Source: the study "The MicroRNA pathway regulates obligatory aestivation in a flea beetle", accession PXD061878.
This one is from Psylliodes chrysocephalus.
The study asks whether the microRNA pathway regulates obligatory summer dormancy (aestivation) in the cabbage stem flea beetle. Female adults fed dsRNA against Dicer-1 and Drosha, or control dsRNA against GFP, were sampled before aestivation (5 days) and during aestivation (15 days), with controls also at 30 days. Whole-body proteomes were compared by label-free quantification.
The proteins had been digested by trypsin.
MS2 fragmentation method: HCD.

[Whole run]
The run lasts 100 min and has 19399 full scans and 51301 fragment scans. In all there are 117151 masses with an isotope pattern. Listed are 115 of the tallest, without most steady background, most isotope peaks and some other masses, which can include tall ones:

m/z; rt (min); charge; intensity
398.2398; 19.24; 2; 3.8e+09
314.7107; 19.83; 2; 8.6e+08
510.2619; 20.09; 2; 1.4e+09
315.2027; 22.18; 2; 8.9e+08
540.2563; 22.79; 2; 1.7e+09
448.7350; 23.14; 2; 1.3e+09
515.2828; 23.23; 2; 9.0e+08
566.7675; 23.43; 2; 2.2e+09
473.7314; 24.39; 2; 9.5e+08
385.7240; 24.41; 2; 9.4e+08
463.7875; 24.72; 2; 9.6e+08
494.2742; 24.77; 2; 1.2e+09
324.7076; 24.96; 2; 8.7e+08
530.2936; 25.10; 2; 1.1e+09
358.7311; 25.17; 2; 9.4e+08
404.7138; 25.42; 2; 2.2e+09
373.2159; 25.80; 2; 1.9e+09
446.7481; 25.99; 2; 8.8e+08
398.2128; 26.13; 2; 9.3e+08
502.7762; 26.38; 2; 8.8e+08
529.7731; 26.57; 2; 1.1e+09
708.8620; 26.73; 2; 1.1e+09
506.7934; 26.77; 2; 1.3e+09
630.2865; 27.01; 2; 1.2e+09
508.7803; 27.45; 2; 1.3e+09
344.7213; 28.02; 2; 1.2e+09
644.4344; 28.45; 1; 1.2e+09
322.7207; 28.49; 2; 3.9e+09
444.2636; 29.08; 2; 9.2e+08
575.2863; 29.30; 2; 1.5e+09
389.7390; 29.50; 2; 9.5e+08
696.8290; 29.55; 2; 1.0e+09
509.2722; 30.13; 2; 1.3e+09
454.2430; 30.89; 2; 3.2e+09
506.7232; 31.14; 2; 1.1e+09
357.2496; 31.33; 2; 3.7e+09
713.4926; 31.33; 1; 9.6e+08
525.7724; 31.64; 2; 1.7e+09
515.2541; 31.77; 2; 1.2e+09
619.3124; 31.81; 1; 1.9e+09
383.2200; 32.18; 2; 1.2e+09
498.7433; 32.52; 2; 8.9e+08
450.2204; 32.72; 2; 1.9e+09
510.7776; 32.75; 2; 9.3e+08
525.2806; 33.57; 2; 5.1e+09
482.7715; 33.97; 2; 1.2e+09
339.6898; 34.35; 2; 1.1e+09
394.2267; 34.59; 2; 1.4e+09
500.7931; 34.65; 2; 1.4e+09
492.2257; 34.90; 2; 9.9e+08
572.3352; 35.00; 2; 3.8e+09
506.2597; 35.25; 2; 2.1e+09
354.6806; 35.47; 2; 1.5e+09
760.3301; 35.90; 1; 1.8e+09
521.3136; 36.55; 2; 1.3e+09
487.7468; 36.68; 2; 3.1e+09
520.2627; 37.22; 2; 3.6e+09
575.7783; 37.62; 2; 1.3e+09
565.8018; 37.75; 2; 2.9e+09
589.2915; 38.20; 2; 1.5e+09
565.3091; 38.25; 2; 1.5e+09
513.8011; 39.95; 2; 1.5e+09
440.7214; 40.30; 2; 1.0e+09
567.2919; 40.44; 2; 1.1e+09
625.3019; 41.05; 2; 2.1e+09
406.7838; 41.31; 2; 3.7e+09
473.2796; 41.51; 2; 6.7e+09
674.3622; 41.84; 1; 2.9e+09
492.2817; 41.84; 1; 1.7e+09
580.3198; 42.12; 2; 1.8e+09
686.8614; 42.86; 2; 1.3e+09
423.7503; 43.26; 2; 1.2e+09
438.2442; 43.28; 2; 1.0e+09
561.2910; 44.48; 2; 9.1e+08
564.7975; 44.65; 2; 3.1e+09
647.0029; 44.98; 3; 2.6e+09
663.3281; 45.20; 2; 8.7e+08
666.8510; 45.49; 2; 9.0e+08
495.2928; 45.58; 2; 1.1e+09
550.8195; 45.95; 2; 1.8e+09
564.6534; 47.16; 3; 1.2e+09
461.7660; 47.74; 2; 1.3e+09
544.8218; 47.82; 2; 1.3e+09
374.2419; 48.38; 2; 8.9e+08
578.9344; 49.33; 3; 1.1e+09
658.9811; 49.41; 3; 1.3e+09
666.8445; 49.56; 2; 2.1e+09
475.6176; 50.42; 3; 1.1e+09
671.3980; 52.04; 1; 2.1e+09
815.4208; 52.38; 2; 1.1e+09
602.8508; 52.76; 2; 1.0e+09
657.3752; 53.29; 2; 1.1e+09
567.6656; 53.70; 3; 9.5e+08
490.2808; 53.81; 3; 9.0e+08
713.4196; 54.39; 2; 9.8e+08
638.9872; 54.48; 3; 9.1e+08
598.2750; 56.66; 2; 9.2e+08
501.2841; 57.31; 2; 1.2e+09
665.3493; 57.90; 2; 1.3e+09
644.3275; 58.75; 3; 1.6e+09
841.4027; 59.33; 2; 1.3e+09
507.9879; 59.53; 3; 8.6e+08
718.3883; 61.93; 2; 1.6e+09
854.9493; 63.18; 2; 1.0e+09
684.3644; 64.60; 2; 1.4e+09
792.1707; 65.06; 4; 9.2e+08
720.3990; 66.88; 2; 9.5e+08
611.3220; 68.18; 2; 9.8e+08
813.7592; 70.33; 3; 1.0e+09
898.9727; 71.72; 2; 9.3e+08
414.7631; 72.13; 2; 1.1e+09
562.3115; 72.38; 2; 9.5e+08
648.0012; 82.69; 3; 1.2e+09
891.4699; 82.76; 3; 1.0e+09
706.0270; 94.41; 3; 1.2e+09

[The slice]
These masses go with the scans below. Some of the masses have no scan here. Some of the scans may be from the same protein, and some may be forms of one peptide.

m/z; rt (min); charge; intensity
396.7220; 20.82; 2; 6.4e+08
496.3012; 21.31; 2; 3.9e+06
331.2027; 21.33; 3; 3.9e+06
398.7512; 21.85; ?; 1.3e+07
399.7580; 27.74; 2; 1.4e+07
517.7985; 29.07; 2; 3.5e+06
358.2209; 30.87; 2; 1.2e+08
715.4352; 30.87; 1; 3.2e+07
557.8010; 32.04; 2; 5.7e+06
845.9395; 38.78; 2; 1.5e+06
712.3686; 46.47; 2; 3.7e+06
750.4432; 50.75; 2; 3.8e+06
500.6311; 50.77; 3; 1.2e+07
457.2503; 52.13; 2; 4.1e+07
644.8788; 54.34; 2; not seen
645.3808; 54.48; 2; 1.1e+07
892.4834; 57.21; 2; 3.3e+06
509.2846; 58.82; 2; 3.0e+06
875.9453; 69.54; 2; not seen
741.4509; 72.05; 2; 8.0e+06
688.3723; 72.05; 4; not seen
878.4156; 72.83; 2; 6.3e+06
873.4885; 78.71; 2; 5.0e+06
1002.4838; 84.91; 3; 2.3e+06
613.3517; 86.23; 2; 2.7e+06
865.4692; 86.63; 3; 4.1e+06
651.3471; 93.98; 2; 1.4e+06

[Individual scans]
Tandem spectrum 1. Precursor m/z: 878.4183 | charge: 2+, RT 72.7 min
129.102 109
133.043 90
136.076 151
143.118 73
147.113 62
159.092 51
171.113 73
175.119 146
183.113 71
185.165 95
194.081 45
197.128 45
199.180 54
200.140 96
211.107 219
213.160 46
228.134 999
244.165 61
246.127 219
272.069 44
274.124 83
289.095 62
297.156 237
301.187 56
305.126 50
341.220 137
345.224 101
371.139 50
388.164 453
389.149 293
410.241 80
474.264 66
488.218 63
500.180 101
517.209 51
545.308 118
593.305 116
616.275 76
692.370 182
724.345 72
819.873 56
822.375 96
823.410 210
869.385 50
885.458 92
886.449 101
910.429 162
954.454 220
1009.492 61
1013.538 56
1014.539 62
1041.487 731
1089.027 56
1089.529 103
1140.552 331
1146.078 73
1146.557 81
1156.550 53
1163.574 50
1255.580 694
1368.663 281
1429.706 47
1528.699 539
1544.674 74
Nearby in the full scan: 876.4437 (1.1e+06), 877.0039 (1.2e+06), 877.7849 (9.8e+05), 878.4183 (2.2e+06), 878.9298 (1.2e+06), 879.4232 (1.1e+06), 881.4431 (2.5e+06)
Putative peptide: VQC(+57.02)IDVSMMFAEAVR [99%]
Peak identities:
175.12 → y1 +R
345.22 → y3 +AV
474.26 → y4 +E
545.31 → y5 +A
692.37 → y6 +F
823.41 → y7 +M
954.45 → y8 +M
1041.49 → y9 +S
1140.55 → y10 +V
1255.58 → y11 +D
1368.66 → y12 +I
1528.70 → y13 +C(+57.02)
228.13 → b2 +VQ
388.16 → b3 +C(+57.02)
616.28 → b5 +ID
819.87 → y14-18(2+)
211.11 → b2-17
371.14 → b3-17
200.14 → a2
143.12 → internal AV-28
171.11 → internal AV
246.13 → internal C(+57.02)I-28
274.12 → internal C(+57.02)I
289.10 → internal QC(+57.02)
389.15 → internal C(+57.02)ID
488.22 → internal C(+57.02)IDV
517.21 → internal QC(+57.02)ID
133.04 → imm(C(cam))

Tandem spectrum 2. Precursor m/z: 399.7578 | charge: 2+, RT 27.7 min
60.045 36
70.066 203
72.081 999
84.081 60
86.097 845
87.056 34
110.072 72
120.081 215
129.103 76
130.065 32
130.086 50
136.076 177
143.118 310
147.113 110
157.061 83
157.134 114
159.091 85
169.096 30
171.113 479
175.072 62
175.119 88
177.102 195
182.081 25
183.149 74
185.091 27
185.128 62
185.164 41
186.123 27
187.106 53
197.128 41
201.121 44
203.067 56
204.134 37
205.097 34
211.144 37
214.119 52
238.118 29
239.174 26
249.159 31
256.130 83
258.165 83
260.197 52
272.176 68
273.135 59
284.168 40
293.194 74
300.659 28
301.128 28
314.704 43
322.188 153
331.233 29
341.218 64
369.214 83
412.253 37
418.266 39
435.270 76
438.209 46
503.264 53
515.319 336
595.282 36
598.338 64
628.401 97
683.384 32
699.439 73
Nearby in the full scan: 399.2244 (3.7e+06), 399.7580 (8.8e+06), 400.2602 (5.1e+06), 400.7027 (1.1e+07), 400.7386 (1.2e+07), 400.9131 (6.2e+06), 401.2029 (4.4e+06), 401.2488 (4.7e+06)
Putative peptide: VALPSAIK [99%]
Peak identities:
147.11 → y1 +K
260.20 → y2 +I
331.23 → y3 +A
418.27 → y4 +S
515.32 → y5 +P
258.17 → y5(2+)
628.40 → y6 +L
314.70 → y6(2+)
699.44 → y7 +A
171.11 → b2 +VA
129.10 → y1-18
130.09 → y1-17
201.12 → y4-17(2+)
249.16 → y5-18(2+)
341.22 → y7-18(2+)
143.12 → a2
157.13 → internal AL-28
183.15 → internal LP-28
185.09 → internal PS
185.13 → internal AL
211.14 → internal LP
238.12 → internal PSA-18
256.13 → internal PSA
369.21 → internal ALPS
60.05 → imm(S)
70.07 → imm(P)
72.08 → imm(V)
84.08 → imm(K-17)
86.10 → imm(L/I)

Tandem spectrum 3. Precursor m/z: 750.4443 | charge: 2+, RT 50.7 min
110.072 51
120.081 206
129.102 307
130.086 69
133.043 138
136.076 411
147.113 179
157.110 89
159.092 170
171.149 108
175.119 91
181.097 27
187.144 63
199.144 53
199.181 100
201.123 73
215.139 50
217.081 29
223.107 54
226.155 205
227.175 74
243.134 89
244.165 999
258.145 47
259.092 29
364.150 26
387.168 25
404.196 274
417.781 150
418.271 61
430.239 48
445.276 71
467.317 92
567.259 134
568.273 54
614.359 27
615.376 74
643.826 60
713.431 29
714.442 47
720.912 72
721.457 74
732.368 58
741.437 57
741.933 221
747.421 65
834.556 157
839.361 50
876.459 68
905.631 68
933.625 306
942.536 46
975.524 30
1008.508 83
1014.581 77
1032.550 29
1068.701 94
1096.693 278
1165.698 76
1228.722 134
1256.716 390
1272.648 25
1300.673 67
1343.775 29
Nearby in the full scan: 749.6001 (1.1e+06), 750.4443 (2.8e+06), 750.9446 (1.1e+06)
Putative peptide: RPLILQLVYC(+57.02)PK [99%]
Peak identities:
147.11 → y1 +K
244.17 → y2 +P
404.20 → y3 +C(+57.02)
567.26 → y4 +Y
1343.78 → y11
834.56 → b7
417.78 → b7(2+)
933.63 → b8 +V
467.32 → b8(2+)
1096.69 → b9 +Y
1256.72 → b10 +C(+57.02)
129.10 → y1-18
130.09 → y1-17
226.16 → y2-18
387.17 → y3-17
905.63 → a8
1228.72 → a10
741.44 → precursor-18(2+)
741.93 → precursor-17(2+)
199.18 → internal LI-28
227.18 → internal LI
133.04 → imm(C(cam))
136.08 → imm(Y)

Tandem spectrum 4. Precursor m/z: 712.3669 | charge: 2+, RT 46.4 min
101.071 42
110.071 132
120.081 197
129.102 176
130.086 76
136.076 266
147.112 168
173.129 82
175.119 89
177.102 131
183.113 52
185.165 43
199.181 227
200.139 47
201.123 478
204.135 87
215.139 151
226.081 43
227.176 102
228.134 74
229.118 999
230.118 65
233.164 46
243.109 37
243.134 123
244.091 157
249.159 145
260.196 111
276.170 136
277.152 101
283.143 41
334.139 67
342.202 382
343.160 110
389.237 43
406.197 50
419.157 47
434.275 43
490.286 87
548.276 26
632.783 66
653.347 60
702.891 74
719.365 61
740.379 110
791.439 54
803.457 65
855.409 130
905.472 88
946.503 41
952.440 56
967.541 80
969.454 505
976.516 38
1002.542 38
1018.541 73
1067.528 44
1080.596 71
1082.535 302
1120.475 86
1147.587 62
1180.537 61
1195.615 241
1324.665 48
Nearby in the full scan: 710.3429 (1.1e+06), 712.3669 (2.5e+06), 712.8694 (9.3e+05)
Putative peptide: VELLNDSYTELK [99%]
Peak identities:
147.11 → y1 +K
260.20 → y2 +L
389.24 → y3 +E
490.29 → y4 +T
653.35 → y5 +Y
740.38 → y6 +S
855.41 → y7 +D
969.45 → y8 +N
1082.54 → y9 +L
1195.62 → y10 +L
1324.67 → y11 +E
229.12 → b2 +VE
342.20 → b3 +L
129.10 → y1-18
130.09 → y1-17
201.12 → a2
199.18 → internal LL-28
200.14 → internal LN-28
215.14 → internal EL-28
227.18 → internal LL
228.13 → internal LN
243.13 → internal EL
343.16 → internal LND
136.08 → imm(Y)

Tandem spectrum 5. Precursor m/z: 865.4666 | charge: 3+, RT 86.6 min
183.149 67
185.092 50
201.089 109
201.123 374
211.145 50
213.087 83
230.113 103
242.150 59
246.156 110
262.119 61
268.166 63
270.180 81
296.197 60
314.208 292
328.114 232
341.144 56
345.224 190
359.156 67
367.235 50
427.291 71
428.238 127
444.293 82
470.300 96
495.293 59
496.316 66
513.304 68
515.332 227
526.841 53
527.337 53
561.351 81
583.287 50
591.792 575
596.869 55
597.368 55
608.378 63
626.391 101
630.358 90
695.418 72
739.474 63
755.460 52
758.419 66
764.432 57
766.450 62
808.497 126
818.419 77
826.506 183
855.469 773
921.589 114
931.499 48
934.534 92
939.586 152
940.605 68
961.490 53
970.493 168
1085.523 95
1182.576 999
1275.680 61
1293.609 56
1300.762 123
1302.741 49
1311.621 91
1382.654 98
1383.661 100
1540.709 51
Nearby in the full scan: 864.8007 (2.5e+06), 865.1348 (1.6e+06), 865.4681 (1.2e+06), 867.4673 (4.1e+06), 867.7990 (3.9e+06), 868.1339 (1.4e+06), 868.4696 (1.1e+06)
Putative peptide: TVLLSLQALLSAAEPDDPQDAVVAR via the M+2 peak [99%]
Peak identities:
246.16 → y2 +AR
345.22 → y3 +V
444.29 → y4 +V
515.33 → y5 +A
630.36 → y6 +D
758.42 → y7 +Q
855.47 → y8 +P
428.24 → y8(2+)
970.49 → y9 +D
1085.52 → y10 +D
1182.58 → y11 +P
591.79 → y11(2+)
1311.62 → y12 +E
1382.65 → y13 +A
201.12 → b2 +TV
314.21 → b3 +L
427.29 → b4 +L
755.46 → b7 +SLQ
826.51 → b8 +A
939.59 → b9 +L
1293.61 → y12-18
296.20 → b3-18
496.32 → b5-18
808.50 → b8-18
185.09 → internal PD-28
201.09 → internal AE
213.09 → internal PD
230.11 → internal SAA
242.15 → internal LQ
270.18 → internal AVV
328.11 → internal PDD
341.14 → internal DPQ
359.16 → internal SAAE
1383.66 → y13+i

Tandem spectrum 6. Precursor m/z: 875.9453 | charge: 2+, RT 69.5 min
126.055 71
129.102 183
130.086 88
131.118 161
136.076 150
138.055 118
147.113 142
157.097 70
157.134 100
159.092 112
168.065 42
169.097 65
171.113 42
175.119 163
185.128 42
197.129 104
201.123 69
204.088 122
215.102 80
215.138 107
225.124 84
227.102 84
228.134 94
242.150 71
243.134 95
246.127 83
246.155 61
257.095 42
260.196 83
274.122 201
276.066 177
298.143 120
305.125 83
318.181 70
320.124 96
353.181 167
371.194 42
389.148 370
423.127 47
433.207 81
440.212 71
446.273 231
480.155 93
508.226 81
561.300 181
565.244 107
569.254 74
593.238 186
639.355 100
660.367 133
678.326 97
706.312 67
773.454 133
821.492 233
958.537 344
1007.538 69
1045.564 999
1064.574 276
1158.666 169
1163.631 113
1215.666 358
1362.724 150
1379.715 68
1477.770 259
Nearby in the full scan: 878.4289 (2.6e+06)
Putative peptide: LC(+57.02)DFGISGQLVDSIAR [99%]
Peak identities:
175.12 → y1 +R
246.16 → y2 +A
446.27 → y4 +SI
561.30 → y5 +D
660.37 → y6 +V
773.45 → y7 +L
958.54 → y9 +GQ
1045.56 → y10 +S
1158.67 → y11 +I
1215.67 → y12 +G
1362.72 → y13 +F
1477.77 → y14 +D
274.12 → b2 +LC(+57.02)
389.15 → b3 +D
593.24 → b5 +FG
706.31 → b6 +I
246.13 → a2
565.24 → a5
678.33 → a6
157.13 → internal IA-28
171.11 → internal GI
185.13 → internal IA
201.12 → internal IS
215.10 → internal VD
242.15 → internal QL
276.07 → internal C(+57.02)D
318.18 → internal FGI
320.12 → internal DFG
433.21 → internal DFGI
480.16 → internal C(+57.02)DFG

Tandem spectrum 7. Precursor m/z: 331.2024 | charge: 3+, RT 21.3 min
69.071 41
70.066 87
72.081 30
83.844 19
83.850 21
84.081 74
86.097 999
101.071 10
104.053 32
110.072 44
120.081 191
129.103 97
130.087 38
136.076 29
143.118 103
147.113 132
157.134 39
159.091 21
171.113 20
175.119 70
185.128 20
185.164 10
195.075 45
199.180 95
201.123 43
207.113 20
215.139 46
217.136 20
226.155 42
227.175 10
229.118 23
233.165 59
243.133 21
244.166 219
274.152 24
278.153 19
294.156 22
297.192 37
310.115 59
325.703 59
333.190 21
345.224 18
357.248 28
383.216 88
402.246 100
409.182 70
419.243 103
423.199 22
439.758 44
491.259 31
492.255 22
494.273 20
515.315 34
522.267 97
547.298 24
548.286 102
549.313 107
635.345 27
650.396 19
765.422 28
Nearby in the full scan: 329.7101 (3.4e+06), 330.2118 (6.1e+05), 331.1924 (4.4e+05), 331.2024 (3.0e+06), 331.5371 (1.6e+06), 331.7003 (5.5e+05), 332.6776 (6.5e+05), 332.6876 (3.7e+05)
Putative peptide: IIDGHVIPK [99%]
Peak identities:
147.11 → y1 +K
244.17 → y2 +P
357.25 → y3 +I
297.19 → y5(2+) +HV
650.40 → y6 +G
325.70 → y6(2+)
765.42 → y7 +D
383.22 → y7(2+)
439.76 → y8(2+) +I
227.18 → b2 +II
635.35 → b6
129.10 → y1-18
130.09 → y1-17
226.16 → y2-18
199.18 → a2
201.12 → internal ID-28
229.12 → internal ID
294.16 → internal GHV
310.12 → internal DGH
409.18 → internal DGHV
423.20 → internal IDGH
70.07 → imm(P)
72.08 → imm(V)
84.08 → imm(K-17)
86.10 → imm(L/I)
110.07 → imm(H)

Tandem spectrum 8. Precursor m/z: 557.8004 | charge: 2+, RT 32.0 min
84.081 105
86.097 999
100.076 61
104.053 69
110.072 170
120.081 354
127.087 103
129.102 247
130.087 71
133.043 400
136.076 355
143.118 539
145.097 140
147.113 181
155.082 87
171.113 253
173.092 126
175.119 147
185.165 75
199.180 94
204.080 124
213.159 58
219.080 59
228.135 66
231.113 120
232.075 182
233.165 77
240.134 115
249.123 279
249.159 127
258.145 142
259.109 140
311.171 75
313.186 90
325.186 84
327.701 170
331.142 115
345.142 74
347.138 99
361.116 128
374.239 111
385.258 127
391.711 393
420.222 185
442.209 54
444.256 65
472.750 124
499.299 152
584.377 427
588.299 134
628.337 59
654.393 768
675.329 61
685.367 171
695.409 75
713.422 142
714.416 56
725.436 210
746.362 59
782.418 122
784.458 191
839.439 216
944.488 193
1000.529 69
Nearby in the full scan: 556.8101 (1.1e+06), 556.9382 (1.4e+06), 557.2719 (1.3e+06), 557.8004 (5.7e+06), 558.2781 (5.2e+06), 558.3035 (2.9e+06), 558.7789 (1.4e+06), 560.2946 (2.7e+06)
Putative peptide: GIC(+57.02)AEPINLK [99%]
Peak identities:
147.11 → y1 +K
374.24 → y3 +NL
584.38 → y5 +PI
713.42 → y6 +E
784.46 → y7 +A
944.49 → y8 +C(+57.02)
472.75 → y8(2+)
171.11 → b2 +GI
331.14 → b3 +C(+57.02)
129.10 → y1-18
130.09 → y1-17
695.41 → y6-18
143.12 → a2
325.19 → internal PIN
361.12 → internal C(+57.02)AE
84.08 → imm(K-17)
86.10 → imm(L/I)
133.04 → imm(C(cam))
Looks chimeric with: EFGPGENPLR [z=2] - y1 175.12, y3 385.26, y4 499.30, y6 685.37, y7 782.42, y8 839.44

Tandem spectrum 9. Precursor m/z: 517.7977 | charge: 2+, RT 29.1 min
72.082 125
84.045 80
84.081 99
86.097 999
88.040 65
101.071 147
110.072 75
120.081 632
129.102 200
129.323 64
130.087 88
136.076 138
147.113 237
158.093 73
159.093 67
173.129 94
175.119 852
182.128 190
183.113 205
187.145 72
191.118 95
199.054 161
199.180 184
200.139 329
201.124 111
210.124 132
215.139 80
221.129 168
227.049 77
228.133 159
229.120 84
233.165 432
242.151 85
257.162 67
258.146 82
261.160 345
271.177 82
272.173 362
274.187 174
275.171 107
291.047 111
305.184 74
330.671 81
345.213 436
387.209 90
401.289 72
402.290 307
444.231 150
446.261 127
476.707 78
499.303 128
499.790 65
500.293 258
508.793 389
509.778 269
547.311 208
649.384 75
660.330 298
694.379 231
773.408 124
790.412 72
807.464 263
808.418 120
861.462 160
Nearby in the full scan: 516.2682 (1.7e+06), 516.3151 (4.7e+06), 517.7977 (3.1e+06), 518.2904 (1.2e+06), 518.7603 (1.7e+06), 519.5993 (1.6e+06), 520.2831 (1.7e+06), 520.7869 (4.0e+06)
Putative peptide: QVLFTTPTK [99%]
Peak identities:
147.11 → y1 +K
345.21 → y3 +PT
446.26 → y4 +T
547.31 → y5 +T
694.38 → y6 +F
807.46 → y7 +L
228.13 → b2 +QV
129.10 → y1-18
130.09 → y1-17
210.12 → b2-18
101.07 → a1
200.14 → a2
508.79 → precursor-18(2+)
72.08 → imm(V)
84.05 → imm(Q-17)
84.08 → imm(K-17)
86.10 → imm(L/I)
120.08 → imm(F)

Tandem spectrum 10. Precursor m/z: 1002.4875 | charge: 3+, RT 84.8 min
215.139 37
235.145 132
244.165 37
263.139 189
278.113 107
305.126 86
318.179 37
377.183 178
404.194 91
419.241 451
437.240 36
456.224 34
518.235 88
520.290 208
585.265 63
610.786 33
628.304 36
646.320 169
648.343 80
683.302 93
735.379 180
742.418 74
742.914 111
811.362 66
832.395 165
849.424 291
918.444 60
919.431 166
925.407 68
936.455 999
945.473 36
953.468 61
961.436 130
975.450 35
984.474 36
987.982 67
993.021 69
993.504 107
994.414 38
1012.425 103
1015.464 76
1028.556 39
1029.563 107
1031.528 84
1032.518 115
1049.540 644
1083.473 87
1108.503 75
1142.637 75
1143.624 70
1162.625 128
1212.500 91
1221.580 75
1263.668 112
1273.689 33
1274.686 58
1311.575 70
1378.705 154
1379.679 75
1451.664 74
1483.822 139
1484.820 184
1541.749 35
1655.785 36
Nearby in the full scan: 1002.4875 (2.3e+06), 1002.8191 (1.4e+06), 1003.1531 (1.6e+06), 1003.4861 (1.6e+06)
Putative peptide: VYNPTAWEFLENYDTLISNSQTPFR [99%]
Peak identities:
419.24 → y3 +PFR
520.29 → y4 +T
648.34 → y5 +Q
735.38 → y6 +S
849.42 → y7 +N
936.46 → y8 +S
1049.54 → y9 +I
1162.63 → y10 +L
1263.67 → y11 +T
1378.71 → y12 +D
1541.75 → y13 +Y
1655.79 → y14 +N
263.14 → b2 +VY
377.18 → b3 +N
646.32 → b6 +PTA
832.40 → b7 +W
961.44 → b8 +E
1108.50 → b9 +F
1221.58 → b10 +L
918.44 → y8-18
919.43 → y8-17
1031.53 → y9-18
1032.52 → y9-17
456.22 → b4-18
628.30 → b6-18
235.15 → a2
215.14 → internal TL
278.11 → internal YN
585.27 → internal PTAWE

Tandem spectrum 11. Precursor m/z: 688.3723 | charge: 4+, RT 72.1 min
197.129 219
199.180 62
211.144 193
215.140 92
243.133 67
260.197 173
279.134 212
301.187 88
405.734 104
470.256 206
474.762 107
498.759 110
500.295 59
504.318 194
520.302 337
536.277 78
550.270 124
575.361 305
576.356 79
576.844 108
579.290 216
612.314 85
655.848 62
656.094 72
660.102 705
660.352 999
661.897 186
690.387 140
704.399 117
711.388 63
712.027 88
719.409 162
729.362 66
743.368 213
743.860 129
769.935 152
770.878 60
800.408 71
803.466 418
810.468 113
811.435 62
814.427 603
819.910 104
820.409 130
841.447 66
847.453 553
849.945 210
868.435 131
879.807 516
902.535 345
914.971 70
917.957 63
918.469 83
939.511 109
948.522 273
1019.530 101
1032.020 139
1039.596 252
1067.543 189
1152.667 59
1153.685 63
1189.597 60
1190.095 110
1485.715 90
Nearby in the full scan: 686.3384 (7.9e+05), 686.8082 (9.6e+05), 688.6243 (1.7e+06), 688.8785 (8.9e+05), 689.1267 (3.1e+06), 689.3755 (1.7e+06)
Putative peptide: IPVFRPNVEC(+57.02)TN(+0.98)GIIHVIDAPFLK [99%]
Peak identities:
260.20 → y2 +LK
504.32 → y4 +PF
575.36 → y5 +A
690.39 → y6 +D
803.47 → y7 +I
902.54 → y8 +V
1039.60 → y9 +H
520.30 → y9(2+)
1152.67 → y10 +I
576.84 → y10(2+)
661.90 → y12(2+) +GI
719.41 → y13(2+) +N(+0.98)
769.94 → y14(2+) +T
849.95 → y15(2+) +C(+57.02)
814.43 → y21(3+)
847.45 → y22(3+) +V
879.81 → y23(3+) +P
660.10 → y23(4+)
211.14 → b2 +IP
1485.72 → b13
743.37 → b13(2+)
841.45 → y15-17(2+)
197.13 → internal PV
500.30 → internal PVFR
660.35 → y23(4+)+i

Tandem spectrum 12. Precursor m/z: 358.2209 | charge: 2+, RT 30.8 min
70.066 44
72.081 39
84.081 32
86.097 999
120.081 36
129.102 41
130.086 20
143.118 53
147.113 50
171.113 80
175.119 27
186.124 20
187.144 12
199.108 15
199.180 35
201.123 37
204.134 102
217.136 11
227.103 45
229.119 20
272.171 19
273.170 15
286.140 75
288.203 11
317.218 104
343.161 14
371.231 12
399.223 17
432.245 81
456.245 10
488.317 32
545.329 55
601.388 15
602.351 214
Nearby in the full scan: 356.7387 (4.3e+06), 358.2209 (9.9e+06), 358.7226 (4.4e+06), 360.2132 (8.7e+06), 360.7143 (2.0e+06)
Putative peptide: LGIDLGK [99%]
Peak identities:
147.11 → y1 +K
204.13 → y2 +G
317.22 → y3 +L
432.25 → y4 +D
545.33 → y5 +I
273.17 → y5(2+)
602.35 → y6 +G
171.11 → b2 +LG
399.22 → b4 +ID
129.10 → y1-18
130.09 → y1-17
186.12 → y2-18
143.12 → a2
371.23 → a4
201.12 → internal ID-28
229.12 → internal ID
286.14 → internal GID
84.08 → imm(K-17)
86.10 → imm(L/I)

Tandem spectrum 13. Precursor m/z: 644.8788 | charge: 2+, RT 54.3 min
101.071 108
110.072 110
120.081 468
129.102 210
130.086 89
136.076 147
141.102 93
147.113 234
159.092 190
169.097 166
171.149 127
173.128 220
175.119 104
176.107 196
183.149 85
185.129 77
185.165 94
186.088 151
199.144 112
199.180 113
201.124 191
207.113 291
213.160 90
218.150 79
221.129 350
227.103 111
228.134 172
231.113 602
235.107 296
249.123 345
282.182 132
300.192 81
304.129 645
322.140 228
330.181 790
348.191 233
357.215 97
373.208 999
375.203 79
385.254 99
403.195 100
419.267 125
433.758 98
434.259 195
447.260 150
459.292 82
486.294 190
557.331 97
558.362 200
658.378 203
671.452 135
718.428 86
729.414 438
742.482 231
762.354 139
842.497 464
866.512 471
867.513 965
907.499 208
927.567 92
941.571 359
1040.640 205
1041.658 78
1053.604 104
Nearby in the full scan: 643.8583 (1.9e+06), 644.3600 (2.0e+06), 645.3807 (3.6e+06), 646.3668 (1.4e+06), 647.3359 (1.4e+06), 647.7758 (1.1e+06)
Putative peptide: FTVVIATALPEK [99%]
Peak identities:
147.11 → y1 +K
373.21 → y3 +PE
486.29 → y4 +L
557.33 → y5 +A
658.38 → y6 +T
729.41 → y7 +A
842.50 → y8 +I
941.57 → y9 +V
1040.64 → y10 +V
249.12 → b2 +FT
348.19 → b3 +V
447.26 → b4 +V
129.10 → y1-18
130.09 → y1-17
231.11 → b2-18
330.18 → b3-18
221.13 → a2
419.27 → a4
171.15 → internal VV-28
185.13 → internal IA
185.17 → internal VI-28
199.14 → internal VV
213.16 → internal VI
227.10 → internal PE
282.18 → internal ALP
300.19 → internal TVV
357.22 → internal IATA
120.08 → imm(F)
Looks chimeric with: SLLVHSVGGGVGQAIVQLAK [z=3] - b2 201.12, y2 218.15, y4 459.29, y5 558.36, y7 742.48, b10 907.50, y9 927.57

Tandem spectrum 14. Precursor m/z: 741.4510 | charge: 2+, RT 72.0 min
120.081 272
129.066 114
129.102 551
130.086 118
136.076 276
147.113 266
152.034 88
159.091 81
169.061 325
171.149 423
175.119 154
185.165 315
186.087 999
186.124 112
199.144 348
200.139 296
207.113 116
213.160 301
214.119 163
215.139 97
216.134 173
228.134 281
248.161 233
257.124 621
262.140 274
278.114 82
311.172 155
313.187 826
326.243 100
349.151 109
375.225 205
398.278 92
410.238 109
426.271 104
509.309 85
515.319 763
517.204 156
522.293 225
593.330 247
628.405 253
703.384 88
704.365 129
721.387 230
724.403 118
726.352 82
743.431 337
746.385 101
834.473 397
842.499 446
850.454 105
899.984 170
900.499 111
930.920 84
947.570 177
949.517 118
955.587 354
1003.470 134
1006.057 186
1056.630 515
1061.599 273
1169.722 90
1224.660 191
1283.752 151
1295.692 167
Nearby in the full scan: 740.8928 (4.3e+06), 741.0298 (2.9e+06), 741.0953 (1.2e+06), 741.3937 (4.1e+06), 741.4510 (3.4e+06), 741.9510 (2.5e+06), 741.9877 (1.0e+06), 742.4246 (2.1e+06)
Putative peptide: VVNLTLVDLPGITK [99%]
Peak identities:
147.11 → y1 +K
248.16 → y2 +T
515.32 → y5 +PGI
628.41 → y6 +L
743.43 → y7 +D
842.50 → y8 +V
955.59 → y9 +L
1056.63 → y10 +T
1169.72 → y11 +L
1283.75 → y12 +N
199.14 → b2 +VV
313.19 → b3 +N
426.27 → b4 +L
129.10 → y1-18
130.09 → y1-17
509.31 → b5-18
171.15 → a2
398.28 → a4

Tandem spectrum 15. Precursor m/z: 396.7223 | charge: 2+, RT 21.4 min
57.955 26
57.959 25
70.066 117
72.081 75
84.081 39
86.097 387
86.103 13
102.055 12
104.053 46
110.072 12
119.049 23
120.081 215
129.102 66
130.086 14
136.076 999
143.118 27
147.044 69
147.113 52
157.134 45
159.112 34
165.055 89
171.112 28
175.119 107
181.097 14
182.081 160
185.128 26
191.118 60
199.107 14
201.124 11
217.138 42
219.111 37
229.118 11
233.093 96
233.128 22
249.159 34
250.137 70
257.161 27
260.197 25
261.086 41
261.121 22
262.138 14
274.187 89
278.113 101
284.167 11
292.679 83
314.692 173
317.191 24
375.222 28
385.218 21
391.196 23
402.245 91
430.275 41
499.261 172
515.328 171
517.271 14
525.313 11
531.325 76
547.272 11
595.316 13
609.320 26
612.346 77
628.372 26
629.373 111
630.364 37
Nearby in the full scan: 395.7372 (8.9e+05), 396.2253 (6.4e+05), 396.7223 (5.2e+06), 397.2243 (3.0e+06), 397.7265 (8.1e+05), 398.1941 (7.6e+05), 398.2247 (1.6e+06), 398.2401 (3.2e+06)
Putative peptide: YPTLAAR via the M+1 peak [50%]; or something unlisted [50%]
Peak identities:
175.12 → y1 +R
317.19 → y3 +AA
430.28 → y4 +L
531.33 → y5 +T
628.37 → y6 +P
314.69 → y6(2+)
261.12 → b2 +YP
257.16 → y5-18(2+)
233.13 → a2
157.13 → internal LA-28
171.11 → internal PT-28
181.10 → internal PT-18
185.13 → internal LA
199.11 → internal PT
70.07 → imm(P)
86.10 → imm(L/I)
136.08 → imm(Y)
629.37 → y6+i

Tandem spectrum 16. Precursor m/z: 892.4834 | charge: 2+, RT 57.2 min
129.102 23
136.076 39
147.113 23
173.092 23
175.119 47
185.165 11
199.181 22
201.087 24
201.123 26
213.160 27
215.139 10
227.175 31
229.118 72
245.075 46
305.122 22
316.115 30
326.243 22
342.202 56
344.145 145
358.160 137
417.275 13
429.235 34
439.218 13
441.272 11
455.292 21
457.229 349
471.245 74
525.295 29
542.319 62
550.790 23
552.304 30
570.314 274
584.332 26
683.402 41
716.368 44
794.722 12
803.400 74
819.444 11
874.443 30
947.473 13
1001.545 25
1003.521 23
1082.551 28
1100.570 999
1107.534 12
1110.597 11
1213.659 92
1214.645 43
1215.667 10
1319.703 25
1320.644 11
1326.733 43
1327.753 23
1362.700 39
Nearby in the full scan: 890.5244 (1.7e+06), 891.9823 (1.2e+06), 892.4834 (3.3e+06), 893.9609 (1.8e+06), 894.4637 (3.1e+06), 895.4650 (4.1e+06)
Putative peptide: IDEVLIPTVSPSGVSNR via the M+1 peak [99%]
Peak identities:
175.12 → y1 +R
716.37 → y7
803.40 → y8 +S
1003.52 → y10 +TV
1100.57 → y11 +P
550.79 → y11(2+)
1213.66 → y12 +I
1326.73 → y13 +L
229.12 → b2 +ID
358.16 → b3 +E
457.23 → b4 +V
570.31 → b5 +L
683.40 → b6 +I
1082.55 → y11-18
439.22 → b4-18
552.30 → b5-18
201.12 → a2
429.24 → a4
542.32 → a5
185.17 → internal VL-28
199.18 → internal LI-28
213.16 → internal VL
227.18 → internal LI
245.08 → internal DE
326.24 → internal VLI
342.20 → internal EVL
344.15 → internal DEV

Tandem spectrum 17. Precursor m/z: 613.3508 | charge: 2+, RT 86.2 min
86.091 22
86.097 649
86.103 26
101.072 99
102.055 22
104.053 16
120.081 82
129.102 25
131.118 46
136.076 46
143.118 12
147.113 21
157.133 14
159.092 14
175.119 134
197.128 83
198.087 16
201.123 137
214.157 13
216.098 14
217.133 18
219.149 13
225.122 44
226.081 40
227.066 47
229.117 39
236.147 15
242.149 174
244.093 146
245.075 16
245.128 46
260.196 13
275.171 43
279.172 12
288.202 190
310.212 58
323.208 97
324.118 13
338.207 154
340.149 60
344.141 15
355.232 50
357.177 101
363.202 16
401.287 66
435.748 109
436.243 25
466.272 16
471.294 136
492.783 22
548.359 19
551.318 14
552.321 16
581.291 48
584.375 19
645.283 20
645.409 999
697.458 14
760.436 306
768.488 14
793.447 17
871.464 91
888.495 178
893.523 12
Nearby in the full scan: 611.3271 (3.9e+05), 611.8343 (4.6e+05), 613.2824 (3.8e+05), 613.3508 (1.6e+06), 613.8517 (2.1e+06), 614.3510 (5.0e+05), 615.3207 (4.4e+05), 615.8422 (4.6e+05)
Putative peptide: (-17.03)-QLLQDPFILR [99%]
Peak identities:
175.12 → y1 +R
288.20 → y2 +L
401.29 → y3 +I
548.36 → y4 +F
645.41 → y5 +P
323.21 → y5(2+)
760.44 → y6 +D
888.50 → y7 +Q
225.12 → b2 +(-17.03)-QL
338.21 → b3 +L
581.29 → b5 +QD
871.46 → y7-17
435.75 → y7-18(2+)
492.78 → y8-17(2+)
197.13 → a2
310.21 → a3
214.16 → internal LQ-28
216.10 → internal QD-28
217.13 → internal PF-28
242.15 → internal LQ
244.09 → internal QD
245.13 → internal PF
355.23 → internal LLQ
357.18 → internal LQD
471.29 → internal PFIL
86.10 → imm(L/I)
101.07 → imm(Q)
120.08 → imm(F)

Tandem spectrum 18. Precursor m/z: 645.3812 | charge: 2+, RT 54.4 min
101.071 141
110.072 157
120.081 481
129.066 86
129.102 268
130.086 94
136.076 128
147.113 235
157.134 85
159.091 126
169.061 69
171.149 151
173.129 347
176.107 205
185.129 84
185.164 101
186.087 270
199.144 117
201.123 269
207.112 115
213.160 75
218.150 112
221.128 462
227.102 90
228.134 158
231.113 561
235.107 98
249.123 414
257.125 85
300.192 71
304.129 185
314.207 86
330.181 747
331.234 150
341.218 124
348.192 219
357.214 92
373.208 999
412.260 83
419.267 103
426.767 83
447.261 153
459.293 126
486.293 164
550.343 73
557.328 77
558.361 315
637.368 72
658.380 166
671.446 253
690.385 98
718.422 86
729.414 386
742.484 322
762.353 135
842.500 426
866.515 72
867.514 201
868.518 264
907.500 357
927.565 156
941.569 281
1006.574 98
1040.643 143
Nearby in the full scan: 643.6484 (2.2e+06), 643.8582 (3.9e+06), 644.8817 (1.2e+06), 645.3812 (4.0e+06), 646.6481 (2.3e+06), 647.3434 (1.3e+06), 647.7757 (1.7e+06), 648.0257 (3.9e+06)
Putative peptide: FTVVIATALPEK via the M+1 peak [99%]
Peak identities:
147.11 → y1 +K
373.21 → y3 +PE
486.29 → y4 +L
557.33 → y5 +A
658.38 → y6 +T
729.41 → y7 +A
842.50 → y8 +I
941.57 → y9 +V
1040.64 → y10 +V
249.12 → b2 +FT
348.19 → b3 +V
447.26 → b4 +V
129.10 → y1-18
130.09 → y1-17
231.11 → b2-18
330.18 → b3-18
221.13 → a2
419.27 → a4
157.13 → internal IA-28
171.15 → internal VV-28
173.13 → internal TV-28
185.13 → internal IA
185.16 → internal VI-28
199.14 → internal VV
201.12 → internal TV
213.16 → internal VI
227.10 → internal PE
300.19 → internal TVV
357.21 → internal IATA
120.08 → imm(F)

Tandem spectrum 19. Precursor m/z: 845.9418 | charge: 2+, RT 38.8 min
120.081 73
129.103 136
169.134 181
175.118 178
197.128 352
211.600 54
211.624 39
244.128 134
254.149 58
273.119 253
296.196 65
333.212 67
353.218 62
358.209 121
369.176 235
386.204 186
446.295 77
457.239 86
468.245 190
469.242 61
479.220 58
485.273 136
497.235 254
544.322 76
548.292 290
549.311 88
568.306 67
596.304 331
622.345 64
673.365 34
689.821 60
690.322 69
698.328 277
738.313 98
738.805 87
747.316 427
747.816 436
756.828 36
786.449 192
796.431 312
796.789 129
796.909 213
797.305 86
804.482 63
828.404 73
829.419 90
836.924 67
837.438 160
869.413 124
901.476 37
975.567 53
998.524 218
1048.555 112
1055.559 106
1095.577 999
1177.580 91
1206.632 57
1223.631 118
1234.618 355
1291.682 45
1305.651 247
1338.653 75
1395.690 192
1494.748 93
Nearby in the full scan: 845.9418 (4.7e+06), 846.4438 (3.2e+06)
Putative peptide: VPVGDQPPDIEQQIR [99%]
Peak identities:
175.12 → y1 +R
544.32 → y4 +QQI
673.37 → y5 +E
786.45 → y6 +I
901.48 → y7 +D
998.52 → y8 +P
1095.58 → y9 +P
548.29 → y9(2+)
1223.63 → y10 +Q
1338.65 → y11 +D
1395.69 → y12 +G
1494.75 → y13 +V
197.13 → b2 +VP
296.20 → b3 +V
353.22 → b4 +G
468.25 → b5 +D
596.30 → b6 +Q
1206.63 → y10-17
689.82 → y12-17(2+)
169.13 → a2
568.31 → a6
836.92 → precursor-18(2+)
837.44 → precursor-17(2+)
254.15 → internal PVG
369.18 → internal PVGD
497.24 → internal PVGDQ
690.32 → y12-17(2+)+i

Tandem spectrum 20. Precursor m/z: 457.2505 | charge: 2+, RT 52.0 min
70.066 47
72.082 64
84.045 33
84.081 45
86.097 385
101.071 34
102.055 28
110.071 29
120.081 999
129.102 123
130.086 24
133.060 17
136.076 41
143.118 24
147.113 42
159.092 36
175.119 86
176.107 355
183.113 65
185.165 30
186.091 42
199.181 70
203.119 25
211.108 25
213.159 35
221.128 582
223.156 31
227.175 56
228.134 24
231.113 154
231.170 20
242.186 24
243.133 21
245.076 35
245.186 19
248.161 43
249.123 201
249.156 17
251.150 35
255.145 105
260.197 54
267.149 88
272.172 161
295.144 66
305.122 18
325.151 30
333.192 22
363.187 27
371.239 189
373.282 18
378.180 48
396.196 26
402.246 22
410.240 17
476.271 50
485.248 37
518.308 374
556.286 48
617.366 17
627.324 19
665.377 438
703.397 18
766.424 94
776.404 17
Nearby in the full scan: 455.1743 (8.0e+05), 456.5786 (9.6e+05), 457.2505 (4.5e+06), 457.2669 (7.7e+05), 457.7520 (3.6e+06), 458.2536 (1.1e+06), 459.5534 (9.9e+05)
Putative peptide: FTFFVPR [99%]
Peak identities:
175.12 → y1 +R
272.17 → y2 +P
371.24 → y3 +V
518.31 → y4 +F
665.38 → y5 +F
333.19 → y5(2+)
766.42 → y6 +T
249.12 → b2 +FT
396.20 → b3 +F
255.15 → y2-17
231.11 → b2-18
378.18 → b3-18
221.13 → a2
267.15 → internal FF-28
295.14 → internal FF
70.07 → imm(P)
72.08 → imm(V)
120.08 → imm(F)

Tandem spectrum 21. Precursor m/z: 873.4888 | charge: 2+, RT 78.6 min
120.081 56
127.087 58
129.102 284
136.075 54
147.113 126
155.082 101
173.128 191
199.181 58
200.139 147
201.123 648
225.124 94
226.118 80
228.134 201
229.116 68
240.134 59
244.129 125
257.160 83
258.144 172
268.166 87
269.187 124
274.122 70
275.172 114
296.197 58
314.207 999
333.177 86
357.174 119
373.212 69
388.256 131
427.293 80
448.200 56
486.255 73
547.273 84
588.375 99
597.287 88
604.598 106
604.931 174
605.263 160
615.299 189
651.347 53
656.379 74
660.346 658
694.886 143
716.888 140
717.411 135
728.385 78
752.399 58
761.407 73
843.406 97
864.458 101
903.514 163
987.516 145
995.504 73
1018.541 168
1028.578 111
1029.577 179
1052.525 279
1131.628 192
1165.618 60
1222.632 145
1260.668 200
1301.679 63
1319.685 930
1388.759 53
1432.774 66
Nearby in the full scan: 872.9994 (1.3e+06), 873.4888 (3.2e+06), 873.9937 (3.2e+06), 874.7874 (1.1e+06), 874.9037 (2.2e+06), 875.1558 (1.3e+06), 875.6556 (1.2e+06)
Putative peptide: SLILPGIGSFTIVDGEK [98%]
Peak identities:
147.11 → y1 +K
333.18 → y3 +GE
448.20 → y4 +D
547.27 → y5 +V
761.41 → y7 +TI
995.50 → y9 +SF
1052.53 → y10 +G
1165.62 → y11 +I
1222.63 → y12 +G
1319.69 → y13 +P
1432.77 → y14 +L
716.89 → y14(2+)
201.12 → b2 +SL
314.21 → b3 +I
427.29 → b4 +L
129.10 → y1-18
258.14 → y2-18
1301.68 → y13-18
651.35 → y13-18(2+)
296.20 → b3-18
173.13 → a2
127.09 → internal PG-28
155.08 → internal PG
228.13 → internal GIG
268.17 → internal LPG
120.08 → imm(F)

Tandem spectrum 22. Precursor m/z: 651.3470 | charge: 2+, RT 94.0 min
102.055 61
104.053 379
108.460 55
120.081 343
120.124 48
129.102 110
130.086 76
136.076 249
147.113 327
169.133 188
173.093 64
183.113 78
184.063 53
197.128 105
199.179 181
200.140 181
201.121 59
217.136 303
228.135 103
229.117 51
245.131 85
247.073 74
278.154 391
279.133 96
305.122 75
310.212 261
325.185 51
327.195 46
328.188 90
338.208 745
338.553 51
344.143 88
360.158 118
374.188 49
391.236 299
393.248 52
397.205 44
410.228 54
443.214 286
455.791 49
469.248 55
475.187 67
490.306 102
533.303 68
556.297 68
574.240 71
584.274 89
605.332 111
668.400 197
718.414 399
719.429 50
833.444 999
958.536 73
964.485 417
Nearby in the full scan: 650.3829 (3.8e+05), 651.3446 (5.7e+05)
Putative peptide: (-17.03)-QLLMDLDVIMK [99%]
Peak identities:
147.11 → y1 +K
278.15 → y2 +M
391.24 → y3 +I
490.31 → y4 +V
605.33 → y5 +D
718.41 → y6 +L
833.44 → y7 +D
964.49 → y8 +M
338.21 → b3 +(-17.03)-QLL
469.25 → b4 +M
584.27 → b5 +D
129.10 → y1-18
130.09 → y1-17
197.13 → a2
310.21 → a3
201.12 → internal DL-28
217.14 → internal LM-28
229.12 → internal DL
245.13 → internal LM
247.07 → internal MD
328.19 → internal LDV
344.14 → internal DLD
360.16 → internal LMD
443.21 → internal DLDV
475.19 → internal MDLD
104.05 → imm(M)

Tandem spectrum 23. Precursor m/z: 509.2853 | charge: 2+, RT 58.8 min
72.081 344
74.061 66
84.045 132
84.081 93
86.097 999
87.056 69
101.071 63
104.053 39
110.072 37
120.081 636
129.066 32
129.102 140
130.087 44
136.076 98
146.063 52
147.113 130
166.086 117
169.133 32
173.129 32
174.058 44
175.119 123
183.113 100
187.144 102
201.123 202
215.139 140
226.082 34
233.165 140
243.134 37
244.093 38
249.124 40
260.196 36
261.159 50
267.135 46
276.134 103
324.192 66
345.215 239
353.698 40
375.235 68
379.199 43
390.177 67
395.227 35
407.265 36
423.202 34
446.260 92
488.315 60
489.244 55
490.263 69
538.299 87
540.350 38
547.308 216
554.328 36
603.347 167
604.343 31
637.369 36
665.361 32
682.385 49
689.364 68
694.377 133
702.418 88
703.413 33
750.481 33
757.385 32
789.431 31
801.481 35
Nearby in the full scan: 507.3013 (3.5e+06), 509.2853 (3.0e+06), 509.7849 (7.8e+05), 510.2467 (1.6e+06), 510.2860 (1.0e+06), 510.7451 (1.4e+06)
Relative to scan 9, this peptide measures about 17.02 Da lighter. Recurring here: that scan's y1, y3, y4, y5 and y6.
Putative peptide: (-17.03)-QVLFTTPTK [98%]
Peak identities:
147.11 → y1 +K
345.22 → y3 +PT
446.26 → y4 +T
547.31 → y5 +T
694.38 → y6 +F
324.19 → b3 +(-17.03)-QVL
129.10 → y1-18
130.09 → y1-17
395.23 → y7-18(2+)
84.05 → a1
183.11 → a2
233.17 → internal LF-28
249.12 → internal FT
261.16 → internal LF
72.08 → imm(V)
74.06 → imm(T)
84.08 → imm(K-17)
86.10 → imm(L/I)
101.07 → imm(Q)
120.08 → imm(F)

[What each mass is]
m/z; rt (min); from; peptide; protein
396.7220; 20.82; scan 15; YPTLAAR via the M+1 peak (only a guess); dynamin GTPase (A0A9P0D386), if the peptide is right
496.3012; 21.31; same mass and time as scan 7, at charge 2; IIDGHVIPK; FAS1 domain-containing protein (A0A9P0D619)
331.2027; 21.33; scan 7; IIDGHVIPK; FAS1 domain-containing protein (A0A9P0D619)
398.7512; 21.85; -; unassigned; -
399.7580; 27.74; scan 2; VALPSAIK; FAS1 domain-containing protein (A0A9P0D619)
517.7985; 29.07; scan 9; QVLFTTPTK; FAS1 domain-containing protein (A0A9P0D619)
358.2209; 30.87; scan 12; LGIDLGK; ribose-phosphate diphosphokinase (A0A9P0CKQ8)
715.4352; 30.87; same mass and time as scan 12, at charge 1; LGIDLGK; ribose-phosphate diphosphokinase (A0A9P0CKQ8)
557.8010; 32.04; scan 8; GIC(+57.02)AEPINLK; dynamin GTPase (A0A9P0D386)
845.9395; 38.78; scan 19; VPVGDQPPDIEQQIR; dynamin GTPase (A0A9P0D386)
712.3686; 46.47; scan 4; VELLNDSYTELK; E2 ubiquitin-conjugating enzyme (A0A9P0CJ24)
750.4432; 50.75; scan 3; RPLILQLVYC(+57.02)PK; dynamin GTPase (A0A9P0D386)
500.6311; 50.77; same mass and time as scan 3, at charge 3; RPLILQLVYC(+57.02)PK; dynamin GTPase (A0A9P0D386)
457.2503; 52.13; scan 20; FTFFVPR; FAS1 domain-containing protein (A0A9P0D619)
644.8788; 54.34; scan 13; FTVVIATALPEK; NEDD8-activating enzyme E1 regulatory subunit (A0A9P0CMS0)
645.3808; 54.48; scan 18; FTVVIATALPEK via the M+1 peak; NEDD8-activating enzyme E1 regulatory subunit (A0A9P0CMS0)
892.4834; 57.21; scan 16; IDEVLIPTVSPSGVSNR via the M+1 peak; FAS1 domain-containing protein (A0A9P0D619)
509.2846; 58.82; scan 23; (-17.03)-QVLFTTPTK; FAS1 domain-containing protein (A0A9P0D619)
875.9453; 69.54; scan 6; LC(+57.02)DFGISGQLVDSIAR; mitogen-activated protein kinase kinase (A0A9P0CZN9)
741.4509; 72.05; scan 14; VVNLTLVDLPGITK; dynamin GTPase (A0A9P0D386)
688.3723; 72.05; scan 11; IPVFRPNVEC(+57.02)TN(+0.98)GIIHVIDAPFLK; FAS1 domain-containing protein (A0A9P0D619)
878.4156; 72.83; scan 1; VQC(+57.02)IDVSMMFAEAVR; ribose-phosphate diphosphokinase (A0A9P0CKQ8)
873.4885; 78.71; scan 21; SLILPGIGSFTIVDGEK; NEDD8-activating enzyme E1 regulatory subunit (A0A9P0CMS0)
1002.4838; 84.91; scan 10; VYNPTAWEFLENYDTLISNSQTPFR; FAS1 domain-containing protein (A0A9P0D619)
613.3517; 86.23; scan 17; (-17.03)-QLLQDPFILR; mitogen-activated protein kinase kinase (A0A9P0CZN9)
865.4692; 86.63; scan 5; TVLLSLQALLSAAEPDDPQDAVVAR via the M+2 peak; E2 ubiquitin-conjugating enzyme (A0A9P0CJ24)
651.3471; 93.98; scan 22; (-17.03)-QLLMDLDVIMK; mitogen-activated protein kinase kinase (A0A9P0CZN9)

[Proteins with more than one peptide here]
- Scans 1 and 12: 2 peptides of ribose-phosphate diphosphokinase (PSYICH_LOCUS4971, A0A9P0CKQ8). These scans cover residues 70-76 and 355-369 of its 386 residues.
- Scans 2, 7, 9, 10, 11, 16, 20 and 23: 7 peptides of FAS1 domain-containing protein (PSYICH_LOCUS11310, A0A9P0D619). These scans cover residues 4-45, 90-107, 419-425, 434-441 and 529-552 of its 579 residues.
- Scans 3, 8, 14 and 19: 4 peptides of dynamin GTPase (PSYICH_LOCUS13350, A0A9P0D386). These scans cover residues 61-72, 124-133 and 139-167 of its 714 residues. Scan 15 may belong here too.
- Scans 4 and 5: 2 peptides of E2 ubiquitin-conjugating enzyme (PSYICH_LOCUS541, A0A9P0CJ24). These scans cover residues 29-40 and 108-132 of its 199 residues.
- Scans 6, 17 and 22: 3 peptides of mitogen-activated protein kinase kinase (PSYICH_LOCUS10149, A0A9P0CZN9). These scans cover residues 139-149, 240-255 and 355-364 of its 396 residues.
- Scans 13, 18 and 21: 2 peptides of NEDD8-activating enzyme E1 regulatory subunit (PSYICH_LOCUS3775, A0A9P0CMS0). These scans cover residues 53-69 and 128-139 of its 534 residues.